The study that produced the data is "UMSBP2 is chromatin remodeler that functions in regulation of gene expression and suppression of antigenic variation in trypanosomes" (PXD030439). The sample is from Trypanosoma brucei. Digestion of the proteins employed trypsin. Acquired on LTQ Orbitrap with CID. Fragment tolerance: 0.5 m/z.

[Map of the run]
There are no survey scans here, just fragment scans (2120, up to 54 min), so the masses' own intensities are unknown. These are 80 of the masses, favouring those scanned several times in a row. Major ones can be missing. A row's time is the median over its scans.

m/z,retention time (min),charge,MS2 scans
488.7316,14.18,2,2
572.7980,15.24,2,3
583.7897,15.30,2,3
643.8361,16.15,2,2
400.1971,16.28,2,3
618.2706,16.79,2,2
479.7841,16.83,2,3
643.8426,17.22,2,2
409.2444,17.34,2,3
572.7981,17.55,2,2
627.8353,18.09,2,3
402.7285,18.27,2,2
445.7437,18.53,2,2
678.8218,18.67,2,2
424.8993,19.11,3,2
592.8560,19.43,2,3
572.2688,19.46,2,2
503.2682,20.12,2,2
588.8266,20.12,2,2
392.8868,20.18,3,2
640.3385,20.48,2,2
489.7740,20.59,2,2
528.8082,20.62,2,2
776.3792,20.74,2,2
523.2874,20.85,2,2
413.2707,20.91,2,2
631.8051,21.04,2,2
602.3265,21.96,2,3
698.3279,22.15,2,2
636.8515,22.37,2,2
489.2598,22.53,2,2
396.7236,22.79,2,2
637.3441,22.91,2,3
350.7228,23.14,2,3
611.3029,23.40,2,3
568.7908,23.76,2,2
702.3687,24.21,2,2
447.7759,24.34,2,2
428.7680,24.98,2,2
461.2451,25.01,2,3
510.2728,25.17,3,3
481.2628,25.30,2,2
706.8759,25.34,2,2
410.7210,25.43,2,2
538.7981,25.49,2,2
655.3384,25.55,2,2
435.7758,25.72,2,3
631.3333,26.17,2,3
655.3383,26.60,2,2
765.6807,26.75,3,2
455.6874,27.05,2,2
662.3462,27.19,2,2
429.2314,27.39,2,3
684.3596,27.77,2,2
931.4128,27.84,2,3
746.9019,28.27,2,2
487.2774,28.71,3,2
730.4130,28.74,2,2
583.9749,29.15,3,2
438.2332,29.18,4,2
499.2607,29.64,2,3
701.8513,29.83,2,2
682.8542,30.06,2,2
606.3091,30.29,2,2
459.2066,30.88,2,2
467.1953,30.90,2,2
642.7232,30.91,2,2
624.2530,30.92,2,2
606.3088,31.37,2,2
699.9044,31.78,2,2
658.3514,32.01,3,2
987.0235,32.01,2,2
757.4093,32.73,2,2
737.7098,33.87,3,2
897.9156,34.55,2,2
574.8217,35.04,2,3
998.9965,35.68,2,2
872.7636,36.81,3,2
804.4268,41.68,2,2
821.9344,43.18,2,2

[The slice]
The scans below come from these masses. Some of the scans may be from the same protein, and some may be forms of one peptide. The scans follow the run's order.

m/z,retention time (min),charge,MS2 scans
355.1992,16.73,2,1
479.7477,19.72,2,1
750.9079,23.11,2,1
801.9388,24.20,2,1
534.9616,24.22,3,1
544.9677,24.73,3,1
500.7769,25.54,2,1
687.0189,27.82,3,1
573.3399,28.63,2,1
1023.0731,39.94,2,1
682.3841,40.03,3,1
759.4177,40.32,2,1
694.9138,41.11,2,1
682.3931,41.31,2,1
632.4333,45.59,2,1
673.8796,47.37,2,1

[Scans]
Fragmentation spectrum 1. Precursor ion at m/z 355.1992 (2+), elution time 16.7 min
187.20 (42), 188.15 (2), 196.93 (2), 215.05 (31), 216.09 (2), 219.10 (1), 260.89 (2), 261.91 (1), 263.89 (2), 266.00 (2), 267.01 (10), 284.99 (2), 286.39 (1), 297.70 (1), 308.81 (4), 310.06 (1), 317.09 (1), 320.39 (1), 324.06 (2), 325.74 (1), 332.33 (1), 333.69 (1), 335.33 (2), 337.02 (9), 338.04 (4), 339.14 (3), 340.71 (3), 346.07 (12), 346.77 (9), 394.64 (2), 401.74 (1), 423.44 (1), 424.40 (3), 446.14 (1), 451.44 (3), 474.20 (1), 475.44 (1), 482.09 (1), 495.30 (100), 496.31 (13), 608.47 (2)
Marked peaks: nothing assigned
What it could be: none found

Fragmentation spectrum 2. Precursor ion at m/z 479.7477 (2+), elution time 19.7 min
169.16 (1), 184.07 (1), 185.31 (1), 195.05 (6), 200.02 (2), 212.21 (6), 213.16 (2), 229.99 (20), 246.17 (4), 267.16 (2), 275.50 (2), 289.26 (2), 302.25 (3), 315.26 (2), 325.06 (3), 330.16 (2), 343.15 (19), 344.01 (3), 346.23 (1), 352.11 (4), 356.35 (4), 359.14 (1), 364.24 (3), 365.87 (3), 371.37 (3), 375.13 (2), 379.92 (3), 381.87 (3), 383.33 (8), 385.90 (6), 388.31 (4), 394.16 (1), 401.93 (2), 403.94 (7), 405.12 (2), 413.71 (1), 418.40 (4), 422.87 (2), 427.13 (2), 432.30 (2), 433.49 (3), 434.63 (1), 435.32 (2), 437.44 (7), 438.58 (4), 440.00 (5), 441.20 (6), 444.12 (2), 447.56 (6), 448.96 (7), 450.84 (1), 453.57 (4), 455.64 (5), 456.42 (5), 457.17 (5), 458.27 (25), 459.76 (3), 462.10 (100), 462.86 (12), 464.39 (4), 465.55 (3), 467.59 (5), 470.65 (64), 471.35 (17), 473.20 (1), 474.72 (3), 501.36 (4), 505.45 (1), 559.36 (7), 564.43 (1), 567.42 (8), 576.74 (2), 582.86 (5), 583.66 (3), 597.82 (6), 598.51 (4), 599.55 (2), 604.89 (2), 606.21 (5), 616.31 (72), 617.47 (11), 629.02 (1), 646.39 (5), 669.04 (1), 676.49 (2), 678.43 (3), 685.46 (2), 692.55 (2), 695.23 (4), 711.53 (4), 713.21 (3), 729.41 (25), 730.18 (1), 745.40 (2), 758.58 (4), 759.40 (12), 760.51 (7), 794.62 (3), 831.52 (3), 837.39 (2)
Marked peaks: 229.99 is b2 | 246.17 is y2 | 325.06 is b3-H2O | 343.15 is b3 | 441.20 is y4-NH3 | 458.27 is y4 | 470.65 is precursor-H2O++ | 559.36 is y5 | 616.31 is y6 | 617.47 is y6 M+1 | 713.21 is b7 | 729.41 is y7
What it could be:
#1 DNLGTPDVK - very strong, 99%
Source protein: type I protein arginine methyltransferase (TB927.1.4690, Q4GYA9)

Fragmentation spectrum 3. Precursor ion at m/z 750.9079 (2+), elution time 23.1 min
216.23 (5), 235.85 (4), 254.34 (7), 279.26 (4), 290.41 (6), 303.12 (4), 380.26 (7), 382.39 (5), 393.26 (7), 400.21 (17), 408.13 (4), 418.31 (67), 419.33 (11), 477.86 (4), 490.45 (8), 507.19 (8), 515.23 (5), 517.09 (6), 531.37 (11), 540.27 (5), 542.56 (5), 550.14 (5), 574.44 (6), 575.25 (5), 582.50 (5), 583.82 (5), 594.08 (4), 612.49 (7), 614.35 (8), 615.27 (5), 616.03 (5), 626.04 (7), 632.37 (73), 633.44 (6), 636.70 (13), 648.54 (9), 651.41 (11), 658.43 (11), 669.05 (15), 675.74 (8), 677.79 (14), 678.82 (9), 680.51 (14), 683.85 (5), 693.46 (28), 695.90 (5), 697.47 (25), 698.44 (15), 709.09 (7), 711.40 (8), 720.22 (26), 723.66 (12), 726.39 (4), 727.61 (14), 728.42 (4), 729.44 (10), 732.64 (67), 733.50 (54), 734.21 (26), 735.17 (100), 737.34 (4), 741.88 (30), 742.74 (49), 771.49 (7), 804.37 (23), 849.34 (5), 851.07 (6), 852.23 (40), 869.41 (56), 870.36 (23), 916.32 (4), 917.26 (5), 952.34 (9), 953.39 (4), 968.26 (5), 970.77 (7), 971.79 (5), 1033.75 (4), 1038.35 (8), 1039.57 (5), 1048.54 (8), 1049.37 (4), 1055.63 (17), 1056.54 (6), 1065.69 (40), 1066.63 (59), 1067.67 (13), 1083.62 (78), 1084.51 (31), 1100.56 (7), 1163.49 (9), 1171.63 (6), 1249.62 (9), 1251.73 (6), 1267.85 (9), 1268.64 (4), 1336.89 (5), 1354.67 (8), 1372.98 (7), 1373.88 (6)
Marked peaks: nothing assigned
What it could be: unidentified

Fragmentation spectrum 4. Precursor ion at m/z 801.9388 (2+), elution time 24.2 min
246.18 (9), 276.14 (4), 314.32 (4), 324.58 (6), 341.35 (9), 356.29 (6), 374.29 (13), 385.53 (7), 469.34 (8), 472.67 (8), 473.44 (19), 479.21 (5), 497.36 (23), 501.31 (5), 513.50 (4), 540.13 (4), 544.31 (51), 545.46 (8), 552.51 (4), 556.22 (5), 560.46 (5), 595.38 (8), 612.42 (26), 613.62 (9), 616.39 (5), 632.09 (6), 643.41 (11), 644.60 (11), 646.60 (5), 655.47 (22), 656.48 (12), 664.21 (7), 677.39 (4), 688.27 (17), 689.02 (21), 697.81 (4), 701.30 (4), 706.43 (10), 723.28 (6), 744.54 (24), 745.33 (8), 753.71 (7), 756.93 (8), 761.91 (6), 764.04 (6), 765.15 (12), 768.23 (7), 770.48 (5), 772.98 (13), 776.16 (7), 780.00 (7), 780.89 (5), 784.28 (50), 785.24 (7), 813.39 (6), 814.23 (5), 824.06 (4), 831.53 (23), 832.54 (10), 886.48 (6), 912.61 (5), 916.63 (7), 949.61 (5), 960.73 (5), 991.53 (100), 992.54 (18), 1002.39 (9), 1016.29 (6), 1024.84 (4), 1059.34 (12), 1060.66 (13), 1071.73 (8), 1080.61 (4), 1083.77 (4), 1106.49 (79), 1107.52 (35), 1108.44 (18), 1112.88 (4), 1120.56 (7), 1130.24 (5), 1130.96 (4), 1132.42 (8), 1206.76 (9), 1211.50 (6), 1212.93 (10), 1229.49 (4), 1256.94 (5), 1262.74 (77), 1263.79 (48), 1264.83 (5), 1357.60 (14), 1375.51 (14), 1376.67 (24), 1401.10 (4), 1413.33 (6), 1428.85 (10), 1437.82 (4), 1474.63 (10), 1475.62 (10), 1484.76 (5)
Marked peaks: 246.18 is y2 | 341.35 is b3 | 356.29 is y3-H2O | 374.29 is y3 | 469.34 is a5 | 473.44 is y4 | 497.36 is b5 | 544.31 is y5 | 545.46 is y5 M+1 | 595.38 is b6-NH3 | 612.42 is b6 | 613.62 is b6 M+1 | 643.41 is y6 | 688.27 is y13++ | 744.54 is y7 | 831.53 is y8 | 832.54 is y8 M+1 | 991.53 is y9 | 992.54 is y9 M+1 | 1059.34 is b10 | 1106.49 is y10 | 1107.52 is y10 M+1 | 1262.74 is y12 | 1263.79 is y12 M+1 | 1357.60 is b13 or y13-H2O | 1375.51 is y13 | 1428.85 is b14 | 1474.63 is y14 | 1475.62 is y14 M+1
What it could be:
#1 KVIGVDC[+57.0215]STVAVQAR - very strong, 99%
Source protein: type I protein arginine methyltransferase (TB927.1.4690, Q4GYA9)

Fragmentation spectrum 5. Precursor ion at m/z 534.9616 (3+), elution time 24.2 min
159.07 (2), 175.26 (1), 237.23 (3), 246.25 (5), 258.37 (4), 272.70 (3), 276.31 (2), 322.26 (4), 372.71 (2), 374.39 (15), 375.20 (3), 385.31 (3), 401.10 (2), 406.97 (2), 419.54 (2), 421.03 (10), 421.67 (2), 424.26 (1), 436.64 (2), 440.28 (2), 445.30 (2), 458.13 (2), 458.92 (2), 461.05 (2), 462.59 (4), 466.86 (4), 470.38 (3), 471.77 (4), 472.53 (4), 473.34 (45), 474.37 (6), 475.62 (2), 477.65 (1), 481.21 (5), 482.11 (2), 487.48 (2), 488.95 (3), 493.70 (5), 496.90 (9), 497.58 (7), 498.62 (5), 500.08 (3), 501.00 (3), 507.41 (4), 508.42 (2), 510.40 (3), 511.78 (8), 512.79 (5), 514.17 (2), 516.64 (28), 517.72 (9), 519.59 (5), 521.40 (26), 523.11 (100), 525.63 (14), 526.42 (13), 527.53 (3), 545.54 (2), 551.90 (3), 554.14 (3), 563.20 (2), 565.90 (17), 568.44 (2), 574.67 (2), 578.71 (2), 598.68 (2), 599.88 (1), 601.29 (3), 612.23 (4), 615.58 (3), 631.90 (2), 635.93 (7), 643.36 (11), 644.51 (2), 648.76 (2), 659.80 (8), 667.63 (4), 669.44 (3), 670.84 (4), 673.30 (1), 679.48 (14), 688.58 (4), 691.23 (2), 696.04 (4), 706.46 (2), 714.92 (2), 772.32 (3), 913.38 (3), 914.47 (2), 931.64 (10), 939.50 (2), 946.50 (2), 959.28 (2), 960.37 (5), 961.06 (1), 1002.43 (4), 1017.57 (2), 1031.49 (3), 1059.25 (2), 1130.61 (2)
Same neutral mass as scan 4, in a different charge state and at about the same time. The peaks in common include that scan's y2, y3, y4, y6 and y13++.
Marked peaks: 246.25 is y2 | 374.39 is y3 | 375.20 is y3 M+1 | 473.34 is y4 | 474.37 is y4 M+1 | 521.40 is b10-H2O++ | 565.90 is b11++ | 615.58 is b12++ | 631.90 is y12++ | 643.36 is y6 | 644.51 is y6 M+1 | 679.48 is b13++ or y13-H2O++ | 688.58 is y13++ | 772.32 is b7
What it could be:
#1 KVIGVDC[+57.0215]STVAVQAR - very strong, 99%
Source protein: type I protein arginine methyltransferase (TB927.1.4690, Q4GYA9)

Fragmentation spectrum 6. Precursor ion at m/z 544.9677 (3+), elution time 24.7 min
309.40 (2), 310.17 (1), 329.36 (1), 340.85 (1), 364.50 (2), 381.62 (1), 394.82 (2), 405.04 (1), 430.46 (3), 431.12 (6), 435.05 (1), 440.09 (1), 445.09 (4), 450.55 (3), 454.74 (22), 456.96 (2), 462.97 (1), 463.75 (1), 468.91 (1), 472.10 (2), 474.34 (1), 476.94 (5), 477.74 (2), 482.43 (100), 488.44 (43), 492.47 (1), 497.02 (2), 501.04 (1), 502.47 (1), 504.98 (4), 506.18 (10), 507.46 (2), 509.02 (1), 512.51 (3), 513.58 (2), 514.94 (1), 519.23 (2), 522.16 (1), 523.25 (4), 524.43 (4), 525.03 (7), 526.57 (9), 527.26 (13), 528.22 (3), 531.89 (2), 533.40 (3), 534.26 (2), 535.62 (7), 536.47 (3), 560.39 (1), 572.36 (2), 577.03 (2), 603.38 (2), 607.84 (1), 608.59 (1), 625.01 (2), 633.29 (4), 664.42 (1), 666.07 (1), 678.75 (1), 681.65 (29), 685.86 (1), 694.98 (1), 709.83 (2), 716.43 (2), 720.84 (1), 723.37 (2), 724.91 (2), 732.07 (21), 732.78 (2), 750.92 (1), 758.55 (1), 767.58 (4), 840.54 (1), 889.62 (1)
Marked peaks: 454.74 is y12+++ | 482.43 is y13-H2O+++ | 488.44 is y13+++ | 504.98 is y9++ | 506.18 is y14-H2O+++ | 681.65 is y12++ | 732.07 is y13++ | 767.58 is y14++
What it could be:
#1 VATPQQAQEAHALIR - very strong, 99%
Source protein: Triosephosphate isomerase, glycosomal (P04789)

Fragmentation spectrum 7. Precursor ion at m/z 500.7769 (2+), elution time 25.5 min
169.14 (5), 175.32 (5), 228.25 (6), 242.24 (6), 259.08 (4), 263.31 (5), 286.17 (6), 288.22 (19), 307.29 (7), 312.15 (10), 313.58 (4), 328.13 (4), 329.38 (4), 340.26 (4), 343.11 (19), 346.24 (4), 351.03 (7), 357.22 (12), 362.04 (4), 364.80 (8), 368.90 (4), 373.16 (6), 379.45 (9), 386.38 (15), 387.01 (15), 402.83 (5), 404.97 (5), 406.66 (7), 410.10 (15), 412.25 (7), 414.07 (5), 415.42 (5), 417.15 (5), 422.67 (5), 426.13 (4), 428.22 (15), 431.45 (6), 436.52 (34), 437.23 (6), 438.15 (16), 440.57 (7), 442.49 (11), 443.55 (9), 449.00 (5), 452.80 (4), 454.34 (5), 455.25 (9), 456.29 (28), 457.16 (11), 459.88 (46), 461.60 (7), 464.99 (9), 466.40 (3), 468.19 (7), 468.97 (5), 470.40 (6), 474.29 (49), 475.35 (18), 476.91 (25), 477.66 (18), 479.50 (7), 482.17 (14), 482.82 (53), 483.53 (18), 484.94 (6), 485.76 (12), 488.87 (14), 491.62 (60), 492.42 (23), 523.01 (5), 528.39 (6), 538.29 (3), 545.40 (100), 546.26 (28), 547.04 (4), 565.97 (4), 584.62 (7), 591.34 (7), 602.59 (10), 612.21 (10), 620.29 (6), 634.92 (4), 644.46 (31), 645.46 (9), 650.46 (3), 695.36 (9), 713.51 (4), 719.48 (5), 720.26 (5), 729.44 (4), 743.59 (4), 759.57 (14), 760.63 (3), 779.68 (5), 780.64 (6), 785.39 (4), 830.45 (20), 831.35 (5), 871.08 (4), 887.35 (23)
Marked peaks: 242.24 is b3 | 288.22 is y2 | 357.22 is b4 | 456.29 is b5 | 457.16 is b5 M+1 | 474.29 is y4 | 475.35 is y4 M+1 | 491.62 is precursor-H2O++ | 545.40 is y5 | 546.26 is y5 M+1 | 644.46 is y6 | 645.46 is y6 M+1 | 695.36 is b8-H2O | 759.57 is y7 | 760.63 is y7 M+1 | 830.45 is y8 | 831.35 is y8 M+1 | 887.35 is y9
What it could be:
#1 IGADVAGELR - very strong, 99%
Source protein: Triosephosphate isomerase, glycosomal (P04789)

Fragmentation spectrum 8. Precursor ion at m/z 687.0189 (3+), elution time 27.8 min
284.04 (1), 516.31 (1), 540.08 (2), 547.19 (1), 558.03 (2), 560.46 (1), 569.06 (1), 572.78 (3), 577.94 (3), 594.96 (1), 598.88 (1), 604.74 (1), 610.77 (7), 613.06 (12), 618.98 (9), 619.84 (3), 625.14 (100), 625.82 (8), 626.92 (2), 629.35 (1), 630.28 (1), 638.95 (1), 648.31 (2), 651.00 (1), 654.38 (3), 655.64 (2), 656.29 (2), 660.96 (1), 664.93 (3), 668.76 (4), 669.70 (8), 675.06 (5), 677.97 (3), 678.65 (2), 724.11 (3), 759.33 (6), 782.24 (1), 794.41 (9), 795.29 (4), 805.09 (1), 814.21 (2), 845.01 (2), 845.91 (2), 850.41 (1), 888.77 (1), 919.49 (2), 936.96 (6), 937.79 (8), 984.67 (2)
Marked peaks: nothing assigned
What it could be: no confident match

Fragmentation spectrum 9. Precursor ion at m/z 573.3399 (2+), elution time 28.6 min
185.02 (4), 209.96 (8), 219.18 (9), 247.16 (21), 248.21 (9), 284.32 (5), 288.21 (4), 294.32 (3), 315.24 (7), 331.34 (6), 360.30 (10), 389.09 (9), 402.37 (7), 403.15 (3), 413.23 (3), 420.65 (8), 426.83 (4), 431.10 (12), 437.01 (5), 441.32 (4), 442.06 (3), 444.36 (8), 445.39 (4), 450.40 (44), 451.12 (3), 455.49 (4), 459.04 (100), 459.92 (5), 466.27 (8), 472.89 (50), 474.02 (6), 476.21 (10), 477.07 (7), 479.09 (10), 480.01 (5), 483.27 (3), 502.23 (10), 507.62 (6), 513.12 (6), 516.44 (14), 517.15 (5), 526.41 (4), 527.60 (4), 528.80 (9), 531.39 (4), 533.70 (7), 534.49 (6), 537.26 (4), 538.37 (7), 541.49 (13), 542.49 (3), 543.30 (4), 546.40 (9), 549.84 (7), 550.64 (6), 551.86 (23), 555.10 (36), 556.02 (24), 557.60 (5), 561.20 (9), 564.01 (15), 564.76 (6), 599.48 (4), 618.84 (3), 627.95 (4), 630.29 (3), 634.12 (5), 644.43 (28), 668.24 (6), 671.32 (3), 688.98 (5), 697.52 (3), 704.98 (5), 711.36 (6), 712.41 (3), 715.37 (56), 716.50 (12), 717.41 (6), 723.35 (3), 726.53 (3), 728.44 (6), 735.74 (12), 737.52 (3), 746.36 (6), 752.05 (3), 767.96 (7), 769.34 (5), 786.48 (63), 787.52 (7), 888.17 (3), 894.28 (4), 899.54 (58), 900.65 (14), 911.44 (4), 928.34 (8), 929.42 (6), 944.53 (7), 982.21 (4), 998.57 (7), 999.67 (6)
Marked peaks: 219.18 is a2 | 247.16 is b2 | 331.34 is y3 | 360.30 is b3 | 402.37 is y4 | 413.23 is b4-H2O | 431.10 is b4 | 450.40 is y9++ | 502.23 is b5 | 516.44 is y5 | 630.29 is b6 | 644.43 is y6 | 715.37 is y7 | 716.50 is y7 M+1 | 786.48 is y8 | 899.54 is y9 | 900.65 is y9 M+1 | 928.34 is b9 | 998.57 is y10
What it could be:
#1 FVIAAQNAIAK - very strong, 99%
Source protein: Triosephosphate isomerase, glycosomal (P04789)

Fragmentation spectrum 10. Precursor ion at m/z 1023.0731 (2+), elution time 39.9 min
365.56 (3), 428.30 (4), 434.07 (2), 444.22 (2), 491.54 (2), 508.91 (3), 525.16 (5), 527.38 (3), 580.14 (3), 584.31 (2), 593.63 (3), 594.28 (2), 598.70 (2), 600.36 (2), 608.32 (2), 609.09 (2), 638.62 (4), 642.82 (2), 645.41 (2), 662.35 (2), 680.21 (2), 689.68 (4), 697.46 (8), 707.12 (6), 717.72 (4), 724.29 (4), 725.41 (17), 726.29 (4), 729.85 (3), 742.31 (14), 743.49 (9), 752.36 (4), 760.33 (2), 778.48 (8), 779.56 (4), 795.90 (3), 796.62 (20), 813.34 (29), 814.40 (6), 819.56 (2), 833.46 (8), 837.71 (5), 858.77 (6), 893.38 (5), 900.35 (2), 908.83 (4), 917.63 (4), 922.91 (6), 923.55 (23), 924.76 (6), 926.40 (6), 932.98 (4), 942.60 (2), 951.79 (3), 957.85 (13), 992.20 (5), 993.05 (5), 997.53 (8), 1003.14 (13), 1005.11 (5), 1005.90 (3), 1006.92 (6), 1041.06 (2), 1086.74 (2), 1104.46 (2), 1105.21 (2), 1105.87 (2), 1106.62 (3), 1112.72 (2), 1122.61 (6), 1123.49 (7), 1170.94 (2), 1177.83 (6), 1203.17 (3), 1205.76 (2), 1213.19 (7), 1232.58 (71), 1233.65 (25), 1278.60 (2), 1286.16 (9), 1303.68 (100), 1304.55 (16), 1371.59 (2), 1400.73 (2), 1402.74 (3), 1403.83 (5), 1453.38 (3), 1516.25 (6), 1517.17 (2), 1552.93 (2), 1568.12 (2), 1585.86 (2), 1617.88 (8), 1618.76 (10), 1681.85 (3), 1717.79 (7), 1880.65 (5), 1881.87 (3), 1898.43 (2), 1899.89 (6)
Marked peaks: 428.30 is b4 | 444.22 is y4-NH3 | 724.29 is b7-H2O | 725.41 is b7-NH3 | 726.29 is b7-NH3 M+1 | 742.31 is b7 | 743.49 is b7 M+1 | 813.34 is b8 | 814.40 is b8 M+1 | 893.38 is b9-NH3 | 923.55 is y8 | 1122.61 is b11 | 1232.58 is y11 | 1233.65 is y11 M+1 | 1303.68 is y12 | 1304.55 is y12 M+1 | 1402.74 is y13 | 1617.88 is y15 | 1681.85 is b16-NH3
What it could be:
#1 SQIVTNVAPLVSFDINTVK - strong, 90%
Source protein: type I protein arginine methyltransferase (TB927.1.4690, Q4GYA9)

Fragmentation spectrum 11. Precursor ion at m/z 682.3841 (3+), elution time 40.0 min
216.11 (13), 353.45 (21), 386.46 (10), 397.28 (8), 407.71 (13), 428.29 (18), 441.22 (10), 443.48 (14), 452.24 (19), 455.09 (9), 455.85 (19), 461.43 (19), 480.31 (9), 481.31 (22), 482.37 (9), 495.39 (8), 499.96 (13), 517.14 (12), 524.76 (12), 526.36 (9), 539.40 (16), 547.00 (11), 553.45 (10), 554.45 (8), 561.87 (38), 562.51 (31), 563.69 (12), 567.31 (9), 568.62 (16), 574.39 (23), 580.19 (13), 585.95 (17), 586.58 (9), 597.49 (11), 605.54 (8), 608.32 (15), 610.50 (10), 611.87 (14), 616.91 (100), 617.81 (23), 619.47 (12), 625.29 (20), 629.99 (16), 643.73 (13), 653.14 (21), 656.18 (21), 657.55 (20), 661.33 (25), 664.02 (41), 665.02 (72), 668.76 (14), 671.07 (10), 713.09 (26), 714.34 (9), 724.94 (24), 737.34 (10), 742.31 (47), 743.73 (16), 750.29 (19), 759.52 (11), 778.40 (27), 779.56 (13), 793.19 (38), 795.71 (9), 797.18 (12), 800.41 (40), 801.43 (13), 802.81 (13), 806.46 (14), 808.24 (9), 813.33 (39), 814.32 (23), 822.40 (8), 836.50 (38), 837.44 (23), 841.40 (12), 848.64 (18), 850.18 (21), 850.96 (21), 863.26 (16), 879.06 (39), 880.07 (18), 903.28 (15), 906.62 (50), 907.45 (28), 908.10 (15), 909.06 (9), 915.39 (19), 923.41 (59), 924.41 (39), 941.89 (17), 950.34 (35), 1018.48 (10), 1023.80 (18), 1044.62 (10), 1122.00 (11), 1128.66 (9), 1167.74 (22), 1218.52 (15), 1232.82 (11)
Same neutral mass as scan 10, in a different charge state and at about the same time. Shared peaks include that scan's b4, b7, b8 and y8.
Marked peaks: 216.11 is b2 | 428.29 is b4 | 455.85 is b9++ | 561.87 is b11++ | 574.39 is y5 | 605.54 is b12++ | 616.91 is y11++ | 625.29 is b6-H2O | 742.31 is b7 | 793.19 is b15++ | 813.33 is b8 | 814.32 is b8 M+1 | 836.50 is y7 | 837.44 is y7 M+1 | 850.18 is b16++ or y16-H2O++ | 915.39 is y17++ | 923.41 is y8 | 924.41 is y8 M+1 | 950.34 is b18++
What it could be:
#1 SQIVTNVAPLVSFDINTVK - very strong, 99%
Source protein: type I protein arginine methyltransferase (TB927.1.4690, Q4GYA9)

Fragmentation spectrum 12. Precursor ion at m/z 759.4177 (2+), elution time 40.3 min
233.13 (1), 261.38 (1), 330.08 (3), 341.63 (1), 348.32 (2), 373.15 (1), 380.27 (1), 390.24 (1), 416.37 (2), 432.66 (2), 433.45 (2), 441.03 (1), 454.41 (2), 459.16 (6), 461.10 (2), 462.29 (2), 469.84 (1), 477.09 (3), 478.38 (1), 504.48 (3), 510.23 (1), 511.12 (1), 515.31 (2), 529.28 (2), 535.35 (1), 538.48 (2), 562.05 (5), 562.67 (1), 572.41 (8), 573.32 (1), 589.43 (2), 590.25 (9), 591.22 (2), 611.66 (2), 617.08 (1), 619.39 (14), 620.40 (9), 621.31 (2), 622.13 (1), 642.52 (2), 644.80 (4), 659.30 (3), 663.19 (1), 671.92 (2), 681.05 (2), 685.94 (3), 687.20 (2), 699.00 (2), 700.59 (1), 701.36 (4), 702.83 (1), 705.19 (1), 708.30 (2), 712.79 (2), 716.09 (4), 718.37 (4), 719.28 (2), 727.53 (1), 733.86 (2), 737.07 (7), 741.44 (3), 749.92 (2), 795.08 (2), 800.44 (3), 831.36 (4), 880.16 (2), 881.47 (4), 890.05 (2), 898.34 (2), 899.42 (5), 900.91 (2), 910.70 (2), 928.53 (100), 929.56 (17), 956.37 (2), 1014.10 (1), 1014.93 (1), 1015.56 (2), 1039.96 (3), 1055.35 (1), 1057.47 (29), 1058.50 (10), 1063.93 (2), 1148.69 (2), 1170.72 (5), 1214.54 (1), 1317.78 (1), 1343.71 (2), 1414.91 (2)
Marked peaks: 330.08 is b3-H2O | 416.37 is y7++ | 433.45 is a4 | 461.10 is b4 | 504.48 is y4 | 572.41 is b5-H2O | 573.32 is b5-H2O M+1 | 590.25 is b5 | 591.22 is b5 M+1 | 619.39 is y5 | 687.20 is b6 | 701.36 is y6-NH3 | 718.37 is y6 | 719.28 is y6 M+1 | 800.44 is b7 | 831.36 is y7 | 881.47 is b8-H2O | 899.42 is b8 | 928.53 is y8 | 929.56 is y8 M+1 | 1057.47 is y9 | 1058.50 is y9 M+1 | 1170.72 is y10
What it could be:
#1 LSFIEPLVDTVER - very strong, 99%
Source protein: type I protein arginine methyltransferase (TB927.1.4690, Q4GYA9)

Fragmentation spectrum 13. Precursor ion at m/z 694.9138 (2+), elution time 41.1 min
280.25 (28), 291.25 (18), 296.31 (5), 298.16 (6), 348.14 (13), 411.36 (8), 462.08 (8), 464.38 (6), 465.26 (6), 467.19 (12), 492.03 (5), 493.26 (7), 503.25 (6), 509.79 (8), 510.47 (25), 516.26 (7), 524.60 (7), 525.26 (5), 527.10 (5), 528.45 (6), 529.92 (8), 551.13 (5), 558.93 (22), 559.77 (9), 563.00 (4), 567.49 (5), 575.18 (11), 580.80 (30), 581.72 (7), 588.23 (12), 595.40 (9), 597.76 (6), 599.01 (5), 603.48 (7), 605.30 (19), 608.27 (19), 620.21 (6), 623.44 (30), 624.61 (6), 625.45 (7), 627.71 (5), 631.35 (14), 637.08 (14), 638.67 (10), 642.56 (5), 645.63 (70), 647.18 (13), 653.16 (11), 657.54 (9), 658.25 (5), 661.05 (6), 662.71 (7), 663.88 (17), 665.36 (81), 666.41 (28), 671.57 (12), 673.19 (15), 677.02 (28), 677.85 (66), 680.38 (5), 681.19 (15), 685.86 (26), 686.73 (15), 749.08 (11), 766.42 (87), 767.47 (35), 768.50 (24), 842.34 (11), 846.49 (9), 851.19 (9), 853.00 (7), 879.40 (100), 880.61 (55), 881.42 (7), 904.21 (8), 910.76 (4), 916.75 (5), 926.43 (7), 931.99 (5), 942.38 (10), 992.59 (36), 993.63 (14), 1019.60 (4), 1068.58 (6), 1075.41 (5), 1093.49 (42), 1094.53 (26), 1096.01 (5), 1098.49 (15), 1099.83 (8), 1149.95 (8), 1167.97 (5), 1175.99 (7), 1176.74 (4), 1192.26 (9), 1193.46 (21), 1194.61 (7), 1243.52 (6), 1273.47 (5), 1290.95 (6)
Marked peaks: 291.25 is y3 | 296.31 is b3 | 348.14 is y4 | 510.47 is b5 | 595.40 is a6 | 605.30 is b6-H2O | 608.27 is y6 | 623.44 is b6 | 624.61 is b6 M+1 | 645.63 is y13++ | 665.36 is y7 | 666.41 is y7 M+1 | 685.86 is precursor-H2O++ | 766.42 is y8 | 767.47 is y8 M+1 | 879.40 is y9 | 992.59 is y10 | 993.63 is y10 M+1 | 1093.49 is y11 | 1094.53 is y11 M+1 | 1098.49 is b11
What it could be:
#1 VPVTILTGFLGSGK - very strong, 99%
Source protein: CobW/HypB/UreG nucleotide-binding domain-containing protein (Tb11.01.1250, Q383Y0)

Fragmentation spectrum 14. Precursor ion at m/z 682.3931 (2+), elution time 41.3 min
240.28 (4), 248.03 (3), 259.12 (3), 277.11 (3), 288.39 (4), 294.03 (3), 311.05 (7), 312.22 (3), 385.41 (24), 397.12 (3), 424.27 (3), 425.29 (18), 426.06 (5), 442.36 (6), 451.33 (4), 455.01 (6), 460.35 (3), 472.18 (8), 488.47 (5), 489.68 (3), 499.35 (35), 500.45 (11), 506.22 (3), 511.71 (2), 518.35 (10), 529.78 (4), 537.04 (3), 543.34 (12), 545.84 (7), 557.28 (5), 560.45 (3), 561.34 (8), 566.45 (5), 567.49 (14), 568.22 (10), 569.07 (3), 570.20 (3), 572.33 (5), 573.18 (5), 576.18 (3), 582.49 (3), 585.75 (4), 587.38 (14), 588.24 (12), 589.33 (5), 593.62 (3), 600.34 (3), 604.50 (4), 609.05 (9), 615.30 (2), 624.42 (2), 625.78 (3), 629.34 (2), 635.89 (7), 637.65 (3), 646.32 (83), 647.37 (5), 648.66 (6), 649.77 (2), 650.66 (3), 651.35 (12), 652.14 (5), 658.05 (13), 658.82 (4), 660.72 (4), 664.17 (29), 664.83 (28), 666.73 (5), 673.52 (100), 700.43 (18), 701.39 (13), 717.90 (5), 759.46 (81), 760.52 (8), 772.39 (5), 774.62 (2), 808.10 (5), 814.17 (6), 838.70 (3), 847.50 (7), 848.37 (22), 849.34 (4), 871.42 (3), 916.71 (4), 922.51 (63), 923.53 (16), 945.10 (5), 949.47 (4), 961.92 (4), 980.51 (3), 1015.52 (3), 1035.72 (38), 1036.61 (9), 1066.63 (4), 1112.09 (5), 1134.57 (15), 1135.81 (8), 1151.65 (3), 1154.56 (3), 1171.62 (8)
Marked peaks: 385.41 is y3 | 424.27 is b4-H2O | 425.29 is b4-NH3 | 442.36 is b4 | 499.35 is y4 | 500.45 is y4 M+1 | 518.35 is y8++ | 568.22 is y9++ | 587.38 is b5-H2O | 629.34 is y5-NH3 | 646.32 is y5 | 647.37 is y5 M+1 | 673.52 is precursor-H2O++ | 700.43 is b6-H2O | 759.46 is y6 | 760.52 is y6 M+1 | 847.50 is b7-H2O | 848.37 is b7-NH3 | 849.34 is b7-NH3 M+1 | 922.51 is y7 | 923.53 is y7 M+1 | 1035.72 is y8 | 1036.61 is y8 M+1 | 1134.57 is y9 | 1171.62 is b10-H2O
What it could be:
#1 QTVLYLFNPLR - very strong, 99%
Source protein: type I protein arginine methyltransferase (TB927.1.4690, Q4GYA9)

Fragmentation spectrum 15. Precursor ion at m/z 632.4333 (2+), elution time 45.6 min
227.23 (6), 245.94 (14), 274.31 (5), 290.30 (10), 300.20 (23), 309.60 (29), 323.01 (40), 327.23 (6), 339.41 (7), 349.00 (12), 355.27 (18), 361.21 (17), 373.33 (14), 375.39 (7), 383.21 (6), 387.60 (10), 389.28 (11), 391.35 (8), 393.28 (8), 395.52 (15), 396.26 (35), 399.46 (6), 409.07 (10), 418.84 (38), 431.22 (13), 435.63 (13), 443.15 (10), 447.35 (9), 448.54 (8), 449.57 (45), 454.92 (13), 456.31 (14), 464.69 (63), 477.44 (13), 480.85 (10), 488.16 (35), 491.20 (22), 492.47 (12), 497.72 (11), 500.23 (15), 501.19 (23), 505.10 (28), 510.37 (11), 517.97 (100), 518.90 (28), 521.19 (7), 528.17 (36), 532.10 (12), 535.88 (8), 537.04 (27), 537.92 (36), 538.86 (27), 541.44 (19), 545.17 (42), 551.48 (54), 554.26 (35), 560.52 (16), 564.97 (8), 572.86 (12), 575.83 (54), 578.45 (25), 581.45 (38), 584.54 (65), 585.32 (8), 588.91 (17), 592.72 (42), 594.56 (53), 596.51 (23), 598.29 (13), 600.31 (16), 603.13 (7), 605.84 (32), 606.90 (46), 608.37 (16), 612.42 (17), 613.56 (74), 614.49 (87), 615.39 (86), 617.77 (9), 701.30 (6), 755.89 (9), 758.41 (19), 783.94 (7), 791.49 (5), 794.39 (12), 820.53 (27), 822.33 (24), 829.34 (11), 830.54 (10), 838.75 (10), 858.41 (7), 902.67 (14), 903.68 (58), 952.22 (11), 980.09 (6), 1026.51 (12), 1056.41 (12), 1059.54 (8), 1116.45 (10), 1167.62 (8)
Marked peaks: nothing assigned
What it could be: not identified

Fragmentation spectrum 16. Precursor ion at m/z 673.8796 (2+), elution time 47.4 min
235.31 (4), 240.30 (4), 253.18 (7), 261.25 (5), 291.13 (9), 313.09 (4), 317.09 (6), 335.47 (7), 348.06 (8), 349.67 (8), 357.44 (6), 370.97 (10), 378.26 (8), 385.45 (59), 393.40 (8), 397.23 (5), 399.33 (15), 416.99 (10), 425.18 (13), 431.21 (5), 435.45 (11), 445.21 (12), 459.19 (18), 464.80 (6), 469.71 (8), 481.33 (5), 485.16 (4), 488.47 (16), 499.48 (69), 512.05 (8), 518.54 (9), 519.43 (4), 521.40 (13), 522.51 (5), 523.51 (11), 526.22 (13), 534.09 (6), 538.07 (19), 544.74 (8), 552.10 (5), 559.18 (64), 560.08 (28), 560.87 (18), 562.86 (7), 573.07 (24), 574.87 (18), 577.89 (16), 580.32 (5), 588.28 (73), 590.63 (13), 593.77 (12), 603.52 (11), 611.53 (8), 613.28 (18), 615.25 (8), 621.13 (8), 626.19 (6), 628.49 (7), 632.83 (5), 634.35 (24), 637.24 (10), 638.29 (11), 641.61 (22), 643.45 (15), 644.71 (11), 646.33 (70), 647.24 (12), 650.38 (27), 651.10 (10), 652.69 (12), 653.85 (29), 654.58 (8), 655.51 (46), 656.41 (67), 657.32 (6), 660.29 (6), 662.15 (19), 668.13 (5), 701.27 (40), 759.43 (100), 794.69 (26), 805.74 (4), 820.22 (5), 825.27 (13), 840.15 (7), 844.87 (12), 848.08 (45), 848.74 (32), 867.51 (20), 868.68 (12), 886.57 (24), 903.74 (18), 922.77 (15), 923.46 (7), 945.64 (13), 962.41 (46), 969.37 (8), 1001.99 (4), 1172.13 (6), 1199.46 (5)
Compared with scan 14, the neutral mass is about 17.03 Da lighter. Recurring here: that scan's y3, y4, y5, y6 and y8++. Shifted by that mass: scan 14's b4 to 425.18.
Marked peaks: 385.45 is y3 | 397.23 is a4 | 425.18 is b4 | 481.33 is y4-H2O | 499.48 is y4 | 518.54 is y8++ | 588.28 is b5 | 646.33 is y5 | 647.24 is y5 M+1 | 701.27 is b6 | 759.43 is y6 | 962.41 is b8
What it could be:
#1 [-17.0265]-QTVLYLFNPLR - very strong, 99%
Source protein: type I protein arginine methyltransferase (TB927.1.4690, Q4GYA9)

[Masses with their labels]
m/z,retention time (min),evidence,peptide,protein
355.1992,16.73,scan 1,unknown,-
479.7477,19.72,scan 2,DNLGTPDVK,type I protein arginine methyltransferase (Q4GYA9)
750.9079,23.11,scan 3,unknown,-
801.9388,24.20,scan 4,KVIGVDC[+57.0215]STVAVQAR,type I protein arginine methyltransferase (Q4GYA9)
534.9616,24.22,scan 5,KVIGVDC[+57.0215]STVAVQAR,type I protein arginine methyltransferase (Q4GYA9)
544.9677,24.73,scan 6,VATPQQAQEAHALIR,"Triosephosphate isomerase, glycosomal (P04789)"
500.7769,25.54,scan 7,IGADVAGELR,"Triosephosphate isomerase, glycosomal (P04789)"
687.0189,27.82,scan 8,unknown,-
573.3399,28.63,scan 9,FVIAAQNAIAK,"Triosephosphate isomerase, glycosomal (P04789)"
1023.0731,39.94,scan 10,SQIVTNVAPLVSFDINTVK,type I protein arginine methyltransferase (Q4GYA9)
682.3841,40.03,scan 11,SQIVTNVAPLVSFDINTVK,type I protein arginine methyltransferase (Q4GYA9)
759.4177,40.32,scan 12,LSFIEPLVDTVER,type I protein arginine methyltransferase (Q4GYA9)
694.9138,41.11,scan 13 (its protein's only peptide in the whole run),VPVTILTGFLGSGK,CobW/HypB/UreG nucleotide-binding domain-containing protein (Q383Y0) (rests on one peptide)
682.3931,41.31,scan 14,QTVLYLFNPLR,type I protein arginine methyltransferase (Q4GYA9)
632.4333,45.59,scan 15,unknown,-
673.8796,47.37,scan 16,[-17.0265]-QTVLYLFNPLR,type I protein arginine methyltransferase (Q4GYA9)

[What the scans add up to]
- Scans 2, 4, 5, 10, 11, 12, 14 and 16: 5 peptides of type I protein arginine methyltransferase (TB927.1.4690, Q4GYA9). These scans cover residues 78-92, 146-154, 194-225 and 288-298 of its 345 residues.
- Scans 6, 7 and 9: 3 peptides of Triosephosphate isomerase, glycosomal (P04789). These scans cover residues 60-70, 177-191 and 198-207 of its 250 residues.